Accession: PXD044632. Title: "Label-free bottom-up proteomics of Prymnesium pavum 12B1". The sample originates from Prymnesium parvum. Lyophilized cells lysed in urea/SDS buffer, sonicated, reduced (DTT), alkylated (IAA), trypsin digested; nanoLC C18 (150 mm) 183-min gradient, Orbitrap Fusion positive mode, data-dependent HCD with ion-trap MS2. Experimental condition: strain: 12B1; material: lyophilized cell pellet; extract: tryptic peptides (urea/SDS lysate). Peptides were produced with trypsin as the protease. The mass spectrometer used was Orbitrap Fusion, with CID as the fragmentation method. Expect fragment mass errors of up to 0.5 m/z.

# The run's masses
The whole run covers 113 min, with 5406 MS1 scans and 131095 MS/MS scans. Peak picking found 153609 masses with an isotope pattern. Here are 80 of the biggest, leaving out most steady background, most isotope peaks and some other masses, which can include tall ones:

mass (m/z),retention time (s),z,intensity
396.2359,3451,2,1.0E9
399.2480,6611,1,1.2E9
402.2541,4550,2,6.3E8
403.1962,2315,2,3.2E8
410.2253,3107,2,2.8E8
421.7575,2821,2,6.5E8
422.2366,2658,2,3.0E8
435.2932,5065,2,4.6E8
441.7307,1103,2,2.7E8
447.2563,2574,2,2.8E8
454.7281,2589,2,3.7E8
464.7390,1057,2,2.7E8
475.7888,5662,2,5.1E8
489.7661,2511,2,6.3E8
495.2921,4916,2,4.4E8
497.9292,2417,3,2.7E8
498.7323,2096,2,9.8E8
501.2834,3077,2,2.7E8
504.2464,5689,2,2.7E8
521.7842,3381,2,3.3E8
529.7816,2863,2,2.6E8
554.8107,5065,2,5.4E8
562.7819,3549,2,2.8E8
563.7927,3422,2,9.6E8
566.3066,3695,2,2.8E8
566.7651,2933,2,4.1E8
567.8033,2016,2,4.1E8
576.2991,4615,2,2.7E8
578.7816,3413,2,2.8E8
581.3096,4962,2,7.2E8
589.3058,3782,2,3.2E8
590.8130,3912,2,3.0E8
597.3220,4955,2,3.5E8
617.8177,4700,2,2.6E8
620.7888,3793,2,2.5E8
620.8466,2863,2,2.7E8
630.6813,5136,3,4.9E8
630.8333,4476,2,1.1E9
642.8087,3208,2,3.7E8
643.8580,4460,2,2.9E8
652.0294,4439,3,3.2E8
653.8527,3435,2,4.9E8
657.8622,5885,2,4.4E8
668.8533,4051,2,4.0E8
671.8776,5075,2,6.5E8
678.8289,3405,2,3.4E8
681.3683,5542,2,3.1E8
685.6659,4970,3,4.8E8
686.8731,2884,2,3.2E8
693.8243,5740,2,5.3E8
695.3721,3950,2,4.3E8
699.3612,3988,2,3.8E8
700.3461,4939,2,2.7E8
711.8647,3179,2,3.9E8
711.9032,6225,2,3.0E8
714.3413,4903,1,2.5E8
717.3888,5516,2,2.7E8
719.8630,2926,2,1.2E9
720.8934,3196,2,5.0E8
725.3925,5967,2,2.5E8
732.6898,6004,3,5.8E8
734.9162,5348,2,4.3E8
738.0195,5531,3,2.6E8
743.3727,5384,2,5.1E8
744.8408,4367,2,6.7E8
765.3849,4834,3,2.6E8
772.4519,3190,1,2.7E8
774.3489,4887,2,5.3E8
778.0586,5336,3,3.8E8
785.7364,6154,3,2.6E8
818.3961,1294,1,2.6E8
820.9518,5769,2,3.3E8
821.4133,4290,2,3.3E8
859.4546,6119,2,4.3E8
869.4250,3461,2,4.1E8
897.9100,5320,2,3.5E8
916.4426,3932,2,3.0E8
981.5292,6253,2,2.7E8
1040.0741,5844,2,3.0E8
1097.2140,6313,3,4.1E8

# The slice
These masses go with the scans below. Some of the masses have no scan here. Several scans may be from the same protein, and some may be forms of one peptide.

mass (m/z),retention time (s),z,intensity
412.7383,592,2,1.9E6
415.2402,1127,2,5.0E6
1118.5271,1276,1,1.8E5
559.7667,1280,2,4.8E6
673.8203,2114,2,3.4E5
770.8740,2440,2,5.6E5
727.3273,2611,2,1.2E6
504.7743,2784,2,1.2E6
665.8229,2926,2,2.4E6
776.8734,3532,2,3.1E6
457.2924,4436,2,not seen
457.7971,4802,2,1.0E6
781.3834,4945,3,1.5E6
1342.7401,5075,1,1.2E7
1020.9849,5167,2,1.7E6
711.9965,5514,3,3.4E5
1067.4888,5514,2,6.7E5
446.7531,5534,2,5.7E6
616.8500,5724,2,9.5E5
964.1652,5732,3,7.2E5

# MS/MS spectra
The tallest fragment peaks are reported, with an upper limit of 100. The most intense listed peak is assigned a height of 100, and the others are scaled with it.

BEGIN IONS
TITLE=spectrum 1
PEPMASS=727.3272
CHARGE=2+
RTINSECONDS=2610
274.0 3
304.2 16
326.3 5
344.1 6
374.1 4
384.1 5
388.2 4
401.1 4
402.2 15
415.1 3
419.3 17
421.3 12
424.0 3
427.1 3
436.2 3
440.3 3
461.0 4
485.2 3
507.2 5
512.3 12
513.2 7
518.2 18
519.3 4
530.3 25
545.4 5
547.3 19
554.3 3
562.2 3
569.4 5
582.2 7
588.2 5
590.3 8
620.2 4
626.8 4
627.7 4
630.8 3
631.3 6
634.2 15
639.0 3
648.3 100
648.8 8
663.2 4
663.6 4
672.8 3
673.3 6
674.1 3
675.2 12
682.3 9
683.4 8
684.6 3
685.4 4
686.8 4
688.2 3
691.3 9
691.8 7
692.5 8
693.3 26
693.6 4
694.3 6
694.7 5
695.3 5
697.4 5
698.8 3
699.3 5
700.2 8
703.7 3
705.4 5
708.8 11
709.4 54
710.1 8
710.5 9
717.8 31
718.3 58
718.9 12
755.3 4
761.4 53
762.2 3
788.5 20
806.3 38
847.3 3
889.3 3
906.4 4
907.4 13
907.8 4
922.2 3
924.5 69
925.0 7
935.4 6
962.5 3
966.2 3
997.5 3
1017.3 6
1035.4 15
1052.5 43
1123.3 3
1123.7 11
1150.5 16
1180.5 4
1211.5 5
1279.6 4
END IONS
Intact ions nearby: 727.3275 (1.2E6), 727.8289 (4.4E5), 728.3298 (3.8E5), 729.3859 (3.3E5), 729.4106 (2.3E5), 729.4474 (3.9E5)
Matched peaks: 274.0 b3, 304.2 y2, 374.1 a5, 384.1 b5-H2O, 402.2 b5, 419.3 y3, 512.3 b6-H2O, 530.3 b6, 547.3 y4, 634.2 y11++, 648.3 y5, 675.2 b7-H2O, 693.3 b7, 718.3 parent-H2O++, 761.4 y6, 788.5 b8-H2O, 806.3 b8, 906.4 y7-H2O, 907.4 b9, 924.5 y7, 1035.4 b10, 1052.5 y8, 1123.7 y9, 1150.5 b11, 1180.5 y10, 1279.6 b12
Plausible peptides:
#1 ADSGAQYITQDER (0.99)
From: Amine oxidase domain-containing protein (AB1Y20_021682, A0AB34JMX2)

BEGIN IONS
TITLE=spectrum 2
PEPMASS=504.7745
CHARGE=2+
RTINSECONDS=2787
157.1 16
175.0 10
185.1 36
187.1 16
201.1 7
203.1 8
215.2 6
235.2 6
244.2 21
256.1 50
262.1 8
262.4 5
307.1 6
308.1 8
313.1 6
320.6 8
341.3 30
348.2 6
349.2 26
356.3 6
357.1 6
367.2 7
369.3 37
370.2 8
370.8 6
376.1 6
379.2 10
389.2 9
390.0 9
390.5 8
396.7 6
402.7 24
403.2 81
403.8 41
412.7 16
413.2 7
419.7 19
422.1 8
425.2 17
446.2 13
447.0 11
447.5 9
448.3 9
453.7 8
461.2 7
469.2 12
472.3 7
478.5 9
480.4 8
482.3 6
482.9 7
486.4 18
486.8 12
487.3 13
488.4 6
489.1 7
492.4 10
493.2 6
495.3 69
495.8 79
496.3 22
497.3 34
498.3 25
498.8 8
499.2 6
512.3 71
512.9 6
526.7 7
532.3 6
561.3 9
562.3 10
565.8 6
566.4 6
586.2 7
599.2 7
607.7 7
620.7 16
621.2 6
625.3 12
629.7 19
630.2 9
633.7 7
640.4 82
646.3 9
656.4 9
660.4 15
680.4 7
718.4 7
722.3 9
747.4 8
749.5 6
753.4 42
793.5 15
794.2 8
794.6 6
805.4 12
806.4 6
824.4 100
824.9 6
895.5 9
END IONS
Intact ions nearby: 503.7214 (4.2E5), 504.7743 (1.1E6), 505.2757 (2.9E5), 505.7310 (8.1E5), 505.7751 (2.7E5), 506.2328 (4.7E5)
Matched peaks: 157.1 a2 or y1-H2O, 175.0 y1, 185.1 b2, 256.1 b3, 262.1 y2, 349.2 y3, 369.3 b4, 370.2 b4 iso1, 412.7 y7++, 448.3 y8++, 480.4 b5-NH3, 495.8 parent-H2O++, 497.3 b5, 512.3 y4, 640.4 y5, 660.4 b6, 747.4 b7, 753.4 y6, 824.4 y7, 895.5 y8
Plausible peptides:
#1 LAALQYSSR (0.99)
From: Amine oxidase domain-containing protein (AB1Y20_021682, A0AB34JMX2)

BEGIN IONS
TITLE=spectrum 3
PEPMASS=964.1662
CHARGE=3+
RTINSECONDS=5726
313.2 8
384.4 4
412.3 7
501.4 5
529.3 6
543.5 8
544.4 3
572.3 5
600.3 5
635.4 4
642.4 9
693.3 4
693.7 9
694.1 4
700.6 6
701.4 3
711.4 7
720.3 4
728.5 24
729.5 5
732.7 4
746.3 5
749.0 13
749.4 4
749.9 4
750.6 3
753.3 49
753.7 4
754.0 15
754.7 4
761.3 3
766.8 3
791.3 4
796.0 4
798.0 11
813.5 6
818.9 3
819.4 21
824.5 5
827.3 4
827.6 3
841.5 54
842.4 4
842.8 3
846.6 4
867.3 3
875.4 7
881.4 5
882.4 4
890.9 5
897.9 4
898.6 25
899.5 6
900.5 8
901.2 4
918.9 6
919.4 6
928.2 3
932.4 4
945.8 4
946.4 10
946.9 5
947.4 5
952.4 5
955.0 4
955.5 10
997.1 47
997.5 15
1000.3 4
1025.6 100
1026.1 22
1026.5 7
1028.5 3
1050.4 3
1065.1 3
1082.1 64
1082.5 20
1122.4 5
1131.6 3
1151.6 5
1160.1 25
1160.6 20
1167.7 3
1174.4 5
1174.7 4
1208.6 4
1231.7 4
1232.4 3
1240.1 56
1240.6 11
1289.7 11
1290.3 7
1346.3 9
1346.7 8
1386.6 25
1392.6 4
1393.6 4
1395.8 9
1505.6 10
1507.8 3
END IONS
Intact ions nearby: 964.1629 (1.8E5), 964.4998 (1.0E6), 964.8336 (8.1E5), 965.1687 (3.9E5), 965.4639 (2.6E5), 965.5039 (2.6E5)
Matched peaks: 313.2 b3, 412.3 b4, 543.5 y5, 544.4 y5 iso1, 572.3 b5, 642.4 y6, 711.4 b7-NH3, 728.5 b7, 729.5 b7 iso1, 798.0 y14++, 824.5 b8-NH3, 841.5 b8, 842.4 b8 iso1, 898.6 b9, 1025.6 y19++, 1082.1 y20++, 1160.1 y22++, 1167.7 b12, 1174.7 b22++, 1240.1 y23++, 1289.7 y24++, 1346.3 y25++, 1393.6 b14
Plausible peptides:
#1 AQLVC(cam)GVLGPDGEPVELEKQEVPTGLR (0.99)
From: Uncharacterized protein (AB1Y20_022681, A0AB34JIM2)

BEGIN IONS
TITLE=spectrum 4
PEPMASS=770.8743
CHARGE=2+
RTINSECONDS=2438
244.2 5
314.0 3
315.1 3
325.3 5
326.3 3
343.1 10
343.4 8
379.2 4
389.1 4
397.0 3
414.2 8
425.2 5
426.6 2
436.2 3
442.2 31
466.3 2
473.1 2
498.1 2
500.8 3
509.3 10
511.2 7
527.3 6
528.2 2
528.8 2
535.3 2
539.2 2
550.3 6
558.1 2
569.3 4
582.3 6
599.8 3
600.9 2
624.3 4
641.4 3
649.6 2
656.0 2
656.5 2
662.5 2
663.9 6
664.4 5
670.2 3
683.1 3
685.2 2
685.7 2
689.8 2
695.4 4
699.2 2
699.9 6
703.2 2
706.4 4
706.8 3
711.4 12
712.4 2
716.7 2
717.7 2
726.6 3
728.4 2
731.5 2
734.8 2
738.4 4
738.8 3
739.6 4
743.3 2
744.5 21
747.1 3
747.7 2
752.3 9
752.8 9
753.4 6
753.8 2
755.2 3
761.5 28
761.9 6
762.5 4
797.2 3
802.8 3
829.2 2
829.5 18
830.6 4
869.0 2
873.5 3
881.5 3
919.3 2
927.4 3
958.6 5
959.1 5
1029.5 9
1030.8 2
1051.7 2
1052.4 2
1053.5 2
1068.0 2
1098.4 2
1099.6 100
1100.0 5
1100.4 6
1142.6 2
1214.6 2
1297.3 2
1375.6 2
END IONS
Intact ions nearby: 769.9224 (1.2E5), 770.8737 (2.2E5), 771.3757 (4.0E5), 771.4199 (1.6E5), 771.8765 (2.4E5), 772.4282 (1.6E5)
Matched peaks: 244.2 y2, 325.3 b3-H2O, 343.1 b3, 414.2 a4, 425.2 b4-NH3, 442.2 b4, 539.2 b5, 744.5 y8, 873.5 y9, 1099.6 y11
Plausible peptides:
#1 VNEVPEEPGTSSAPK (0.99)
From: Uncharacterized protein (AB1Y20_009960, A0AB34K5I4)

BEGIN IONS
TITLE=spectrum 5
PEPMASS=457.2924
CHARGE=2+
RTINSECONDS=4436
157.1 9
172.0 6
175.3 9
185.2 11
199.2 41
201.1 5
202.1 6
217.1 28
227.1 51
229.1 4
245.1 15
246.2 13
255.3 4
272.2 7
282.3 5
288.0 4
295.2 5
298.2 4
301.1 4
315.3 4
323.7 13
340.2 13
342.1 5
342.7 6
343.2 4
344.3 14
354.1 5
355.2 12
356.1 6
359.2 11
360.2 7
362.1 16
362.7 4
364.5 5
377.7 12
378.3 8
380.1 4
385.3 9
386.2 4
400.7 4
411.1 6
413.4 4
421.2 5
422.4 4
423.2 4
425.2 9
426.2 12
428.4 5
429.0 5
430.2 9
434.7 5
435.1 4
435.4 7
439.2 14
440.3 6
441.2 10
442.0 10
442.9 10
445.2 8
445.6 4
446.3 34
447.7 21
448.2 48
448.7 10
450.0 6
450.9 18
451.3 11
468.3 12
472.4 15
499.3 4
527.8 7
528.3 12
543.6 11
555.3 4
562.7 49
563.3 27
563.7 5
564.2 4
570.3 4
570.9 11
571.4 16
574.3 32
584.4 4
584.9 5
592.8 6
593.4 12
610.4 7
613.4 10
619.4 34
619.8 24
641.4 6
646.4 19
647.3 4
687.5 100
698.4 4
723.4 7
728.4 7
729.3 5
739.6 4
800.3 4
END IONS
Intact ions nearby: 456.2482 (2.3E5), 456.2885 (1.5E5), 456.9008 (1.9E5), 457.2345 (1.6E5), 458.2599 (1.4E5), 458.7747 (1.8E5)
Matched peaks: 157.1 y1-H2O, 175.3 y1, 199.2 a2, 227.1 b2, 229.1 y2-NH3, 246.2 y2, 340.2 b3, 344.3 y6++, 359.2 y3, 446.3 y4, 448.2 parent-H2O++, 451.3 b4-NH3, 468.3 b4, 555.3 b5, 574.3 y5, 687.5 y6
Plausible peptides:
#1 LLLQSLAR (0.95)
From: Agenet-like domain-containing protein (AB1Y20_017487, A0AB34JLR9)

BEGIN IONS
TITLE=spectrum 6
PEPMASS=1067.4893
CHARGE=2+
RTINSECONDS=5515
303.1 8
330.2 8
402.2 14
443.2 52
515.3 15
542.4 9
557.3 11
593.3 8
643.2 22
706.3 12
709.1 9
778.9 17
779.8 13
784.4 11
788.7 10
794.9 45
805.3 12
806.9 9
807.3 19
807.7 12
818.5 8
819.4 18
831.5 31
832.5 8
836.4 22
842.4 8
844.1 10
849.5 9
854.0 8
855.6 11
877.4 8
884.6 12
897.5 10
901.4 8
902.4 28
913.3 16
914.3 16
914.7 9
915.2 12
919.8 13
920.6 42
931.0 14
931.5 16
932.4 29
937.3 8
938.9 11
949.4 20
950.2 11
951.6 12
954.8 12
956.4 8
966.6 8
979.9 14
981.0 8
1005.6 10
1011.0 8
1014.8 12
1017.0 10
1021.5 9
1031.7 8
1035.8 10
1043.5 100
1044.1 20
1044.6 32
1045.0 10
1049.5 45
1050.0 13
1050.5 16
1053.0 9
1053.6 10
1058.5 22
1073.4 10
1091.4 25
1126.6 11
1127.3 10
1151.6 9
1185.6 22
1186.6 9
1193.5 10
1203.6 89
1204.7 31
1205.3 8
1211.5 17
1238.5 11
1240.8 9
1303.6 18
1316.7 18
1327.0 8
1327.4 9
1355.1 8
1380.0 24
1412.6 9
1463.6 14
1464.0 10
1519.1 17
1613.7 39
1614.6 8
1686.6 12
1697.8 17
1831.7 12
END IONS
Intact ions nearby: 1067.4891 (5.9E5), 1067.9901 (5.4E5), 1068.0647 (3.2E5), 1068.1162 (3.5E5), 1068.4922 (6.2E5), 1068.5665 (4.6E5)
Matched peaks: 303.1 y2, 402.2 y3, 515.3 y4, 557.3 b7, 643.2 a8 or y6, 818.5 b9, 831.5 y8, 832.5 y8 iso1, 901.4 y17-H2O++, 914.3 b10-NH3, 931.5 b10, 1043.5 y10, 1058.5 parent-H2O++, 1073.4 b11-H2O, 1091.4 b11, 1185.6 y11-H2O, 1203.6 y11, 1204.7 y11 iso1, 1303.6 b13, 1316.7 y12, 1463.6 y13 or a15, 1831.7 b19
Plausible peptides:
#1 AADGGGQNFIC(cam)PDGMGALVQR (0.99)
From: Amine oxidase domain-containing protein (AB1Y20_021682, A0AB34JMX2)

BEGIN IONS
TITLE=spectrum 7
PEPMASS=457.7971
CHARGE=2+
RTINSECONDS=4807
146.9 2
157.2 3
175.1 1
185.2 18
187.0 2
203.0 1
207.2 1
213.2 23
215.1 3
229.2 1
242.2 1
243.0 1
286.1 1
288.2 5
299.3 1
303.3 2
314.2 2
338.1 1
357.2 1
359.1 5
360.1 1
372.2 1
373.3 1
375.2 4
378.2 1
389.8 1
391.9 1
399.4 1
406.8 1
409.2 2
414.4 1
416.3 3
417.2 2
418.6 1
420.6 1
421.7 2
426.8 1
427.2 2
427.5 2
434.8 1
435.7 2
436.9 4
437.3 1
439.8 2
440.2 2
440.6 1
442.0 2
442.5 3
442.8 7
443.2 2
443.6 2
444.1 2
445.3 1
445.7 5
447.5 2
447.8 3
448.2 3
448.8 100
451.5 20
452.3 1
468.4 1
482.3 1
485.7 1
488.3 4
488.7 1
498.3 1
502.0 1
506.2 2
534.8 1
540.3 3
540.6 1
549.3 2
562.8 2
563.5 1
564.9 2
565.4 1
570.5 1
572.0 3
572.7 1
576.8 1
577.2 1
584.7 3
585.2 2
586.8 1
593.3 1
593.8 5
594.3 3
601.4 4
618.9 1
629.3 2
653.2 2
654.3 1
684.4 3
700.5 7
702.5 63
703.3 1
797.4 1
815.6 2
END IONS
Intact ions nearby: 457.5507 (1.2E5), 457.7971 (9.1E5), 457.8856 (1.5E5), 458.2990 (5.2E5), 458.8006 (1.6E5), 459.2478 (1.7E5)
Matched peaks: 185.2 a2, 213.2 b2, 314.2 b3, 375.2 y3, 448.8 parent-H2O++, 488.3 y4, 601.4 y5, 684.4 y6-H2O, 702.5 y6, 703.3 y6 iso1, 815.6 y7
Plausible peptides:
#1 VLTLILDK (0.99)
From: DNA topoisomerase 2 (AB1Y20_022110, A0AB34JG65)

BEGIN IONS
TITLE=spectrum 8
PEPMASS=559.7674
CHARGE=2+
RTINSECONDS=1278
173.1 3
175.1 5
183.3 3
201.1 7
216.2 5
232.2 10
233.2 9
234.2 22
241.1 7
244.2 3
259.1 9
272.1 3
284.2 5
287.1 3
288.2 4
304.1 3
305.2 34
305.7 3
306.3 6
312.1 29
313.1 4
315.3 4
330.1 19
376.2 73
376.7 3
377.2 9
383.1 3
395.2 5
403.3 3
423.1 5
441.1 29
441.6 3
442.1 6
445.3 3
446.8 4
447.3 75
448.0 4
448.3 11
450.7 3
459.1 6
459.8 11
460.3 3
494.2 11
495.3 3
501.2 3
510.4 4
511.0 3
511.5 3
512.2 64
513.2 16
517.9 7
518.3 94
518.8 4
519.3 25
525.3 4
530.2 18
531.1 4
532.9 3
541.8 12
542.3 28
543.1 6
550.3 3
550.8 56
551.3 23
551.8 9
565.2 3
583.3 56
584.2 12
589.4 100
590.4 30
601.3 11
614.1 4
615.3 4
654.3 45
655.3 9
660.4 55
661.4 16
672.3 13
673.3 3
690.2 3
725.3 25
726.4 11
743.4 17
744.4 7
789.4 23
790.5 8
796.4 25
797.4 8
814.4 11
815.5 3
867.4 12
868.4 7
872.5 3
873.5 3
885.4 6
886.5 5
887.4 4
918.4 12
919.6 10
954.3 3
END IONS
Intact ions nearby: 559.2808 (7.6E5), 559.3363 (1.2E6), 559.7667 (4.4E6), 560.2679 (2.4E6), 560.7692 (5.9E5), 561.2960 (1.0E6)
Matched peaks: 173.1 a2, 201.1 b2, 216.2 y2-H2O, 234.2 y2, 288.2 y3-NH3, 305.2 y3, 312.1 b3-H2O, 330.1 b3, 376.2 y4, 441.1 b4-H2O, 447.3 y5, 459.1 b4, 459.8 y10++, 512.2 b5-H2O, 513.2 b5-H2O iso1, 518.3 y6, 530.2 b5, 531.1 b5 iso1, 550.8 parent-H2O++, 583.3 b6-H2O, 584.2 b6-H2O iso1, 589.4 y7, 590.4 y7 iso1, 601.3 b6, 654.3 b7-H2O, 655.3 b7-H2O iso1, 660.4 y8, 661.4 y8 iso1, 672.3 b7, 673.3 b7 iso1, 725.3 b8-H2O, 726.4 b8-H2O iso1, 743.4 b8, 744.4 b8 iso1, 789.4 y9, 790.5 y9 iso1, 796.4 b9-H2O, 797.4 b9-H2O iso1, 814.4 b9, 815.5 b9 iso1, 867.4 b10-H2O, 868.4 b10-H2O iso1, 885.4 b10, 918.4 y10
Plausible peptides:
#1 EAEEAAAAAASK (0.99)
From: Inorganic phosphate transporter (AB1Y20_018561, A0AB34JQ98)

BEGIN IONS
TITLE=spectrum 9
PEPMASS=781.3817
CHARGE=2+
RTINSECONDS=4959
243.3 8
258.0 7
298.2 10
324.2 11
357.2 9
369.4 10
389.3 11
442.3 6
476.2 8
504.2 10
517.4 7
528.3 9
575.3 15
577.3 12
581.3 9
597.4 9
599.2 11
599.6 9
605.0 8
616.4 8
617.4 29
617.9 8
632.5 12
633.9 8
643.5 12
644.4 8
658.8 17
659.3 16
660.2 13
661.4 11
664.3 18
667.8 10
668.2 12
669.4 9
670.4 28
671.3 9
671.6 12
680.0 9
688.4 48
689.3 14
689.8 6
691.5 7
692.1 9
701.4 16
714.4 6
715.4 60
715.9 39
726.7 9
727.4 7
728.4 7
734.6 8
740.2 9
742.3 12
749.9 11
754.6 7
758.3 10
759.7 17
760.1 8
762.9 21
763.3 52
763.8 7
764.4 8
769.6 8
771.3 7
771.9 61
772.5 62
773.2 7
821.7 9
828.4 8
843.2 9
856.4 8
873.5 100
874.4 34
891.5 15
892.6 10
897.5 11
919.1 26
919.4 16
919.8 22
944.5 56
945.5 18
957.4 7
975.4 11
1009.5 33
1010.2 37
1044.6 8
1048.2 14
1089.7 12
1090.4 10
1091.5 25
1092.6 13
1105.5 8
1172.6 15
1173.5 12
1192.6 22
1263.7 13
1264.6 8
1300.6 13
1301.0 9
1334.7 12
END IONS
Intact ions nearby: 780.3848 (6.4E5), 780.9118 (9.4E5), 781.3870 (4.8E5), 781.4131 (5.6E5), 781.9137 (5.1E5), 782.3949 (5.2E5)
Matched peaks: -
Plausible peptides: unidentified

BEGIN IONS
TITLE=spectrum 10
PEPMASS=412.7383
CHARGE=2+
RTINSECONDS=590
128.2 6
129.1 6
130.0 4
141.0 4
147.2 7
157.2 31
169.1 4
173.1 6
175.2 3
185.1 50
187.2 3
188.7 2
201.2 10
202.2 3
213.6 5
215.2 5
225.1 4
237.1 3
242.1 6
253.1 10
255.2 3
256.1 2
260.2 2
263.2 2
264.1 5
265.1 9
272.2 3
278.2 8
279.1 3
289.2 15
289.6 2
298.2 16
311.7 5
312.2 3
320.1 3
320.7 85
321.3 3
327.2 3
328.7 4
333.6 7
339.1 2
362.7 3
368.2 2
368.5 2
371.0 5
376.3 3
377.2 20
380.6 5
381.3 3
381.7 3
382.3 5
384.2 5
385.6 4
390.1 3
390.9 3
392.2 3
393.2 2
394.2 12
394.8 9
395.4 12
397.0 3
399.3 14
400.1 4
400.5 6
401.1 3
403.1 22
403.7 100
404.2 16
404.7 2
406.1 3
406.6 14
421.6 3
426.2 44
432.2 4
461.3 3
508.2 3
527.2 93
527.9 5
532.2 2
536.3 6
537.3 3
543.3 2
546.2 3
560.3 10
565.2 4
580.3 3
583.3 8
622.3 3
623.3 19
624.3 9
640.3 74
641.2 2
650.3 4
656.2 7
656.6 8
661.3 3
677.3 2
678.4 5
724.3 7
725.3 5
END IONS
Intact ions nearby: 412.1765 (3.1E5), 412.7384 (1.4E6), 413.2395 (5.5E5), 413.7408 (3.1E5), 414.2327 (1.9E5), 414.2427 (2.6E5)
Matched peaks: 157.2 a2, 185.1 b2, 272.2 y2-NH3, 289.2 y2, 298.2 b3, 320.7 y5++, 377.2 y6++, 399.3 b4, 400.1 b4 iso1, 403.7 parent-H2O++, 426.2 y3, 527.2 y4, 536.3 b5, 623.3 y5-NH3, 624.3 y5-NH3 iso1, 640.3 y5, 641.2 y5 iso1, 650.3 b6
Plausible peptides:
#1 ALLTHNR (0.99)
From: ER membrane protein complex subunit 7 beta-sandwich domain-containing protein (AB1Y20_021971, A0AB34JFH1)

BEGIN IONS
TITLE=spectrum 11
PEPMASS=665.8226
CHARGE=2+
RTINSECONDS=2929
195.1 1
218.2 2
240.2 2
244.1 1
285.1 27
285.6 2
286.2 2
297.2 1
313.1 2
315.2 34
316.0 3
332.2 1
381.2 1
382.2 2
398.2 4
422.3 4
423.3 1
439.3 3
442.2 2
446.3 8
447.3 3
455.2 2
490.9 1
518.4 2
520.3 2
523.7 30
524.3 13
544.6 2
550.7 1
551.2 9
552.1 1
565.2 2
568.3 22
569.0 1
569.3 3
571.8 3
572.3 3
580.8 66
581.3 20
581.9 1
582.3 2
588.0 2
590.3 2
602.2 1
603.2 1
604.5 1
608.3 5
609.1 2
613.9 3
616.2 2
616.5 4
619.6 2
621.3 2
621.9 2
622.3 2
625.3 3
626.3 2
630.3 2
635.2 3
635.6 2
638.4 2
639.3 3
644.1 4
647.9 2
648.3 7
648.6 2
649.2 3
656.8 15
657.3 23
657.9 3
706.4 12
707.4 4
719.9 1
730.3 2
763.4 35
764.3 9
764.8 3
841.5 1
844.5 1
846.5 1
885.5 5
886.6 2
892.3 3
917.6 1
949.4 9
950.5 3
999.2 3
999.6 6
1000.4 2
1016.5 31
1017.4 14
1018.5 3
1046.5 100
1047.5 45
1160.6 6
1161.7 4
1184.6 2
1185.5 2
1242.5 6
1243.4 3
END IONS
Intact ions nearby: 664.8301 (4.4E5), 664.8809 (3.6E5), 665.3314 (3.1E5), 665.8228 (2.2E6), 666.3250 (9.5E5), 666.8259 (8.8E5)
Matched peaks: 218.2 y2, 285.1 b3, 315.2 y3, 382.2 b4, 422.3 b5-NH3, 423.3 b5-NH3 iso1, 439.3 b5, 446.3 y4, 447.3 y4 iso1, 523.7 y10++, 551.2 b6-NH3, 552.1 b6-NH3 iso1, 568.3 b6, 580.8 y11++, 608.3 b7-NH3, 609.1 b7-NH3 iso1, 616.5 y12++, 625.3 b7, 656.8 parent-H2O++, 706.4 y6, 707.4 y6 iso1, 763.4 y7, 764.3 y7 iso1, 885.5 b9, 886.6 b9 iso1, 949.4 y9, 950.5 y9 iso1, 999.6 b10-NH3, 1000.4 b10-NH3 iso1, 1016.5 b10, 1017.4 b10 iso1, 1046.5 y10, 1047.5 y10 iso1, 1160.6 y11, 1161.7 y11 iso1, 1184.6 b12
Plausible peptides:
#1 VANPGEGPYMPAK (0.99)
From: Inorganic phosphate transporter (AB1Y20_018561, A0AB34JQ98)

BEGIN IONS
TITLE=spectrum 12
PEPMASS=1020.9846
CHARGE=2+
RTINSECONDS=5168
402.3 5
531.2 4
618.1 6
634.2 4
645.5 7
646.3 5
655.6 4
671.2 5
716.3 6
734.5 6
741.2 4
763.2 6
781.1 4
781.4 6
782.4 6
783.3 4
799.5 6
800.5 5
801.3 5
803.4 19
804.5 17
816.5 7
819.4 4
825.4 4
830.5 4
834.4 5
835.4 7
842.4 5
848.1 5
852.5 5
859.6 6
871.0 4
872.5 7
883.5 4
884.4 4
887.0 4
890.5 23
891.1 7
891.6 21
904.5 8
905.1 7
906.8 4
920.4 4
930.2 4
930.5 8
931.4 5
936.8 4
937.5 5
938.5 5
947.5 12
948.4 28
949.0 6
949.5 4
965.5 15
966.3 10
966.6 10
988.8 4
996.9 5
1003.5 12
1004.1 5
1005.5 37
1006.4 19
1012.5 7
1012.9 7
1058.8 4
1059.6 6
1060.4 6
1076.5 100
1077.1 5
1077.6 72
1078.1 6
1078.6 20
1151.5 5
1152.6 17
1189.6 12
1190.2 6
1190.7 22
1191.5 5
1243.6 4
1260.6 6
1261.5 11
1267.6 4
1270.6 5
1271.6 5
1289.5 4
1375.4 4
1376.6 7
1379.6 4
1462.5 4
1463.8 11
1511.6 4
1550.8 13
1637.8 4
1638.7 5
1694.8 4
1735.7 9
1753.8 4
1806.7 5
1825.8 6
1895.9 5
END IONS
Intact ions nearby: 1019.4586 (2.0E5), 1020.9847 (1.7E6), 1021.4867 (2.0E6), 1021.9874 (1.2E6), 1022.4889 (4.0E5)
Matched peaks: 402.3 y4, 531.2 y5, 645.5 y6, 716.3 y7, 763.2 b8-H2O, 781.4 b8, 803.4 y8, 834.4 b9-H2O, 852.5 b9, 872.5 y9-H2O, 890.5 y9, 937.5 a10, 947.5 b10-H2O or y20++, 948.4 b10-NH3, 965.5 b10, 1005.5 y10, 1006.4 y10 iso1, 1059.6 y11-NH3, 1076.5 y11, 1151.5 b12, 1189.6 y12, 1243.6 y13-NH3, 1260.6 y13, 1735.7 b18-NH3
Plausible peptides:
#1 FSLGSSSDAIADSSANELAAK (0.99)
From: RanBP2-type domain-containing protein (AB1Y20_002134, A0AB34J7M1)

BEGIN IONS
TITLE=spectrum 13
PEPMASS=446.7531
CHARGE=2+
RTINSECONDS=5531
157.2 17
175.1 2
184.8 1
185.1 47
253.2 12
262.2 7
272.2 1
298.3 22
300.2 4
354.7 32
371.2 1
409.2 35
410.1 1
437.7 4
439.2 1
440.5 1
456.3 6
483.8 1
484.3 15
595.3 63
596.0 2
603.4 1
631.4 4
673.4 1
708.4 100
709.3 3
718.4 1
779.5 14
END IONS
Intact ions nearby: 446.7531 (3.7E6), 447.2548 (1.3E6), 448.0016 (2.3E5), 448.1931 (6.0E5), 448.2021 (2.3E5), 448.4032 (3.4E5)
Matched peaks: 157.2 a2, 175.1 y1, 185.1 b2, 262.2 y2, 298.3 b3, 354.7 y5++, 409.2 y3, 410.1 y3 iso1, 437.7 parent-H2O++, 456.3 a4, 484.3 b4, 595.3 y4, 631.4 b5, 708.4 y5, 709.3 y5 iso1, 718.4 b6, 779.5 y6
Plausible peptides:
#1 IALWFSR (0.99)
From: Small multi-drug export protein (AB1Y20_012283, A0AB34IQY5)

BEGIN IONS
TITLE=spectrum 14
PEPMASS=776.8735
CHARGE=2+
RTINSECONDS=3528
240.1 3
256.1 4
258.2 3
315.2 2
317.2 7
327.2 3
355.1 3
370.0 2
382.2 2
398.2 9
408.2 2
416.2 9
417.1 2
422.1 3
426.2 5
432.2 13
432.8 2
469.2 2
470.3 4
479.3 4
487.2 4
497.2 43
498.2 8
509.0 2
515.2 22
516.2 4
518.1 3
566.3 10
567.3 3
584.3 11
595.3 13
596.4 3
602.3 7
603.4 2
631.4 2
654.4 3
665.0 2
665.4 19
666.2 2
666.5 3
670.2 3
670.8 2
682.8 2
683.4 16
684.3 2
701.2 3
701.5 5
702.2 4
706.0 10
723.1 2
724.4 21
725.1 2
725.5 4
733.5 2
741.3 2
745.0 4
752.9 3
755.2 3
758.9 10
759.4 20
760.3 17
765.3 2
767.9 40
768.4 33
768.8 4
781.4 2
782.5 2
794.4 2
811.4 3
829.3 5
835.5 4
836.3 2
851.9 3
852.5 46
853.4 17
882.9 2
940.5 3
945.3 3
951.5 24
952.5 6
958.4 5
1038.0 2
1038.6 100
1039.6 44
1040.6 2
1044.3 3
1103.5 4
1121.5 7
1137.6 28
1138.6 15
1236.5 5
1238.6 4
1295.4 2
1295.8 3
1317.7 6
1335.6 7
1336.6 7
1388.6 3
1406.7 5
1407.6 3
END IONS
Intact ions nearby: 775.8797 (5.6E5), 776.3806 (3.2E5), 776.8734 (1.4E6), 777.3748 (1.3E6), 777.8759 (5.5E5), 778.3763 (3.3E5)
Matched peaks: 240.1 b3-H2O, 258.2 b3, 315.2 b4, 317.2 y3, 398.2 b5-H2O, 416.2 b5, 417.1 b5 iso1, 432.2 y4, 497.2 b6-H2O, 498.2 b6-H2O iso1, 515.2 b6, 516.2 b6 iso1, 584.3 b7-H2O, 595.3 y5, 596.4 y5 iso1, 602.3 b7, 603.4 b7 iso1, 683.4 b8-H2O, 684.3 b8-H2O iso1, 701.5 b8, 706.0 y13++, 724.4 y6, 741.3 y14++, 767.9 parent-H2O++, 811.4 b9-H2O, 852.5 y7, 853.4 y7 iso1, 940.5 b10-H2O, 951.5 y8, 952.5 y8 iso1, 958.4 b10, 1038.6 y9, 1039.6 y9 iso1, 1103.5 b11-H2O, 1121.5 b11, 1137.6 y10, 1138.6 y10 iso1, 1236.5 b12, 1238.6 y11, 1295.8 y12, 1317.7 b13-H2O, 1335.6 b13, 1336.6 b13 iso1, 1388.6 b14-H2O, 1406.7 b14, 1407.6 b14 iso1
Plausible peptides:
#1 AADGTVSVQEYDVAK (0.99)
From: Inorganic phosphate transporter (AB1Y20_018561, A0AB34JQ98)

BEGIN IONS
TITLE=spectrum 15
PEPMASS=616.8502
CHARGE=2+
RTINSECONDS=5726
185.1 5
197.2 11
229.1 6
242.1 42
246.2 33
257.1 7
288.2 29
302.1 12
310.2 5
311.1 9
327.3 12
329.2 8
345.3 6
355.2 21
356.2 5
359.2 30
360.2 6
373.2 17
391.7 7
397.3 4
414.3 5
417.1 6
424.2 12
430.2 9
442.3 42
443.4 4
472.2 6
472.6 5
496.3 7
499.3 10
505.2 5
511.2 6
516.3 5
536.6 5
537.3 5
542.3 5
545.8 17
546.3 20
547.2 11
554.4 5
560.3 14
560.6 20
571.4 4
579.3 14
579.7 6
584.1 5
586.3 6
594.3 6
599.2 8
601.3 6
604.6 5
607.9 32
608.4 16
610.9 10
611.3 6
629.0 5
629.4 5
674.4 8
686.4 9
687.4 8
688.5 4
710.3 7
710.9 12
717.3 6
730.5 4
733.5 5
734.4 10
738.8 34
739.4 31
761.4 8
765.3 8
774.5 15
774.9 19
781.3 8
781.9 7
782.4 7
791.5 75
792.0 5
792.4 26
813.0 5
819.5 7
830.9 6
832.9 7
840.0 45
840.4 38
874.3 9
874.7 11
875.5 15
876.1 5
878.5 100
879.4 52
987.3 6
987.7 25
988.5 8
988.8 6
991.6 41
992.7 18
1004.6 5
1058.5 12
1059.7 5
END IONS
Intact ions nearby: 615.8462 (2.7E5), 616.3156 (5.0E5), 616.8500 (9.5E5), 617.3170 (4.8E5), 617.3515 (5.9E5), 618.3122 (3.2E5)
Matched peaks: 229.1 y2-NH3, 242.1 b3, 246.2 y2, 327.3 a4, 355.2 b4, 356.2 b4 iso1, 359.2 y3, 360.2 y3 iso1, 414.3 a5, 424.2 b5-H2O, 442.3 b5, 443.4 b5 iso1, 496.3 y9++, 499.3 b6, 545.8 y10++, 586.3 a7, 607.9 parent-H2O++, 734.4 y6, 761.4 b8, 774.5 y7-NH3, 791.5 y7, 874.7 b9, 878.5 y8, 879.4 y8 iso1, 987.7 b10, 991.6 y9, 992.7 y9 iso1, 1058.5 b11, 1059.7 b11 iso1
Plausible peptides:
#1 AAVLSGDFLLAR (0.99)
From: Uncharacterized protein (AB1Y20_007514, A0AB34IX83)

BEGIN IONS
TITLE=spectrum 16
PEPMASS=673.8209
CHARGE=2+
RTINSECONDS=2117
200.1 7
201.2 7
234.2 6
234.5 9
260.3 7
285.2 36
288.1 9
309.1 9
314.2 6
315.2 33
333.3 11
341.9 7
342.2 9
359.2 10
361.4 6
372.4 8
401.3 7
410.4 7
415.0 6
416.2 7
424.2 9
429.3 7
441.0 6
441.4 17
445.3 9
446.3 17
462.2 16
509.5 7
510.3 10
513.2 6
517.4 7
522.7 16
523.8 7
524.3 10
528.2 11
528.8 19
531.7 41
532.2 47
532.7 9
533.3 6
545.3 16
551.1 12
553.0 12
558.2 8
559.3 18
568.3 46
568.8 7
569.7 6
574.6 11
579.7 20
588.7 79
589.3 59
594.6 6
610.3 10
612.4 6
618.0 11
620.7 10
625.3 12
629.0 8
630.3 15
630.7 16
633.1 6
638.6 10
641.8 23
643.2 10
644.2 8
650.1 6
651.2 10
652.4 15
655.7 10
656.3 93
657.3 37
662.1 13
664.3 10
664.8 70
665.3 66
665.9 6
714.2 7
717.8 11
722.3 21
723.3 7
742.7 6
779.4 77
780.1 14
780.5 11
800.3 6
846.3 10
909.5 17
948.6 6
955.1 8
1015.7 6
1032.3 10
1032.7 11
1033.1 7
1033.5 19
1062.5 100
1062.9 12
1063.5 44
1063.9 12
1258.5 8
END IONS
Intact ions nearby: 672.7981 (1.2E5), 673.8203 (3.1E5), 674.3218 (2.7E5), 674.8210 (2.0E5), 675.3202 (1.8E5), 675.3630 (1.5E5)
Relative to scan 11, the neutral mass is about 16.00 Da heavier. Recurring here: that scan's b3, b6 and y3. Shifted by that mass, divided by the ion's charge: scan 11's b10 to 1032.3, y4 to 462.2, y7 to 779.4, y10 to 1062.5, y10++ to 532.2.
Matched peaks: 200.1 y2-H2O, 285.2 b3, 315.2 y3, 462.2 y4, 532.2 y10++, 551.1 b6-NH3, 568.3 b6, 588.7 y11++, 625.3 y5 or b7, 664.8 parent-H2O++, 722.3 y6 or b8, 779.4 y7, 1032.3 b10, 1062.5 y10
Plausible peptides:
#1 VANPGEGPYM(ox)PAK (0.99)
From: Inorganic phosphate transporter (AB1Y20_018561, A0AB34JQ98)

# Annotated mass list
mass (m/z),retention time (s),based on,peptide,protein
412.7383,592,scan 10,ALLTHNR,ER membrane protein complex subunit 7 beta-sandwich domain-containing protein (A0AB34JFH1)
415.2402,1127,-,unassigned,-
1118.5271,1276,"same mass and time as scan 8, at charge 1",EAEEAAAAAASK,Inorganic phosphate transporter (A0AB34JQ98)
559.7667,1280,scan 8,EAEEAAAAAASK,Inorganic phosphate transporter (A0AB34JQ98)
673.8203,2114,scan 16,VANPGEGPYM(ox)PAK,Inorganic phosphate transporter (A0AB34JQ98)
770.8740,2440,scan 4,VNEVPEEPGTSSAPK,Uncharacterized protein (A0AB34K5I4)
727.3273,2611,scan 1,ADSGAQYITQDER,Amine oxidase domain-containing protein (A0AB34JMX2)
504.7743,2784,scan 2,LAALQYSSR,Amine oxidase domain-containing protein (A0AB34JMX2)
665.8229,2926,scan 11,VANPGEGPYMPAK,Inorganic phosphate transporter (A0AB34JQ98)
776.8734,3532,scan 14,AADGTVSVQEYDVAK,Inorganic phosphate transporter (A0AB34JQ98)
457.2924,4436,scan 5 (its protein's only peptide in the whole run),LLLQSLAR,Agenet-like domain-containing protein (A0AB34JLR9) (rests on one peptide)
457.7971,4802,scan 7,VLTLILDK,DNA topoisomerase 2 (A0AB34JG65)
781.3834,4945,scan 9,unassigned,-
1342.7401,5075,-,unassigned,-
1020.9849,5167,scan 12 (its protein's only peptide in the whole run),FSLGSSSDAIADSSANELAAK,RanBP2-type domain-containing protein (A0AB34J7M1) (rests on one peptide)
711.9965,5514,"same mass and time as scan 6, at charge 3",AADGGGQNFIC(cam)PDGMGALVQR,Amine oxidase domain-containing protein (A0AB34JMX2)
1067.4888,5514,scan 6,AADGGGQNFIC(cam)PDGMGALVQR,Amine oxidase domain-containing protein (A0AB34JMX2)
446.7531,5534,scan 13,IALWFSR,Small multi-drug export protein (A0AB34IQY5)
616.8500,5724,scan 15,AAVLSGDFLLAR,Uncharacterized protein (A0AB34IX83)
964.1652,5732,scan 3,AQLVC(cam)GVLGPDGEPVELEKQEVPTGLR,Uncharacterized protein (A0AB34JIM2)

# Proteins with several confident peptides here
- Scans 1, 2 and 6: 3 peptides of Amine oxidase domain-containing protein (AB1Y20_021682, A0AB34JMX2). These scans cover residues 58-70, 100-120 and 194-202 of its 376 residues.
- Scans 8, 11, 14 and 16: 3 peptides of Inorganic phosphate transporter (AB1Y20_018561, A0AB34JQ98). These scans cover residues 90-117 and 198-209 of its 211 residues.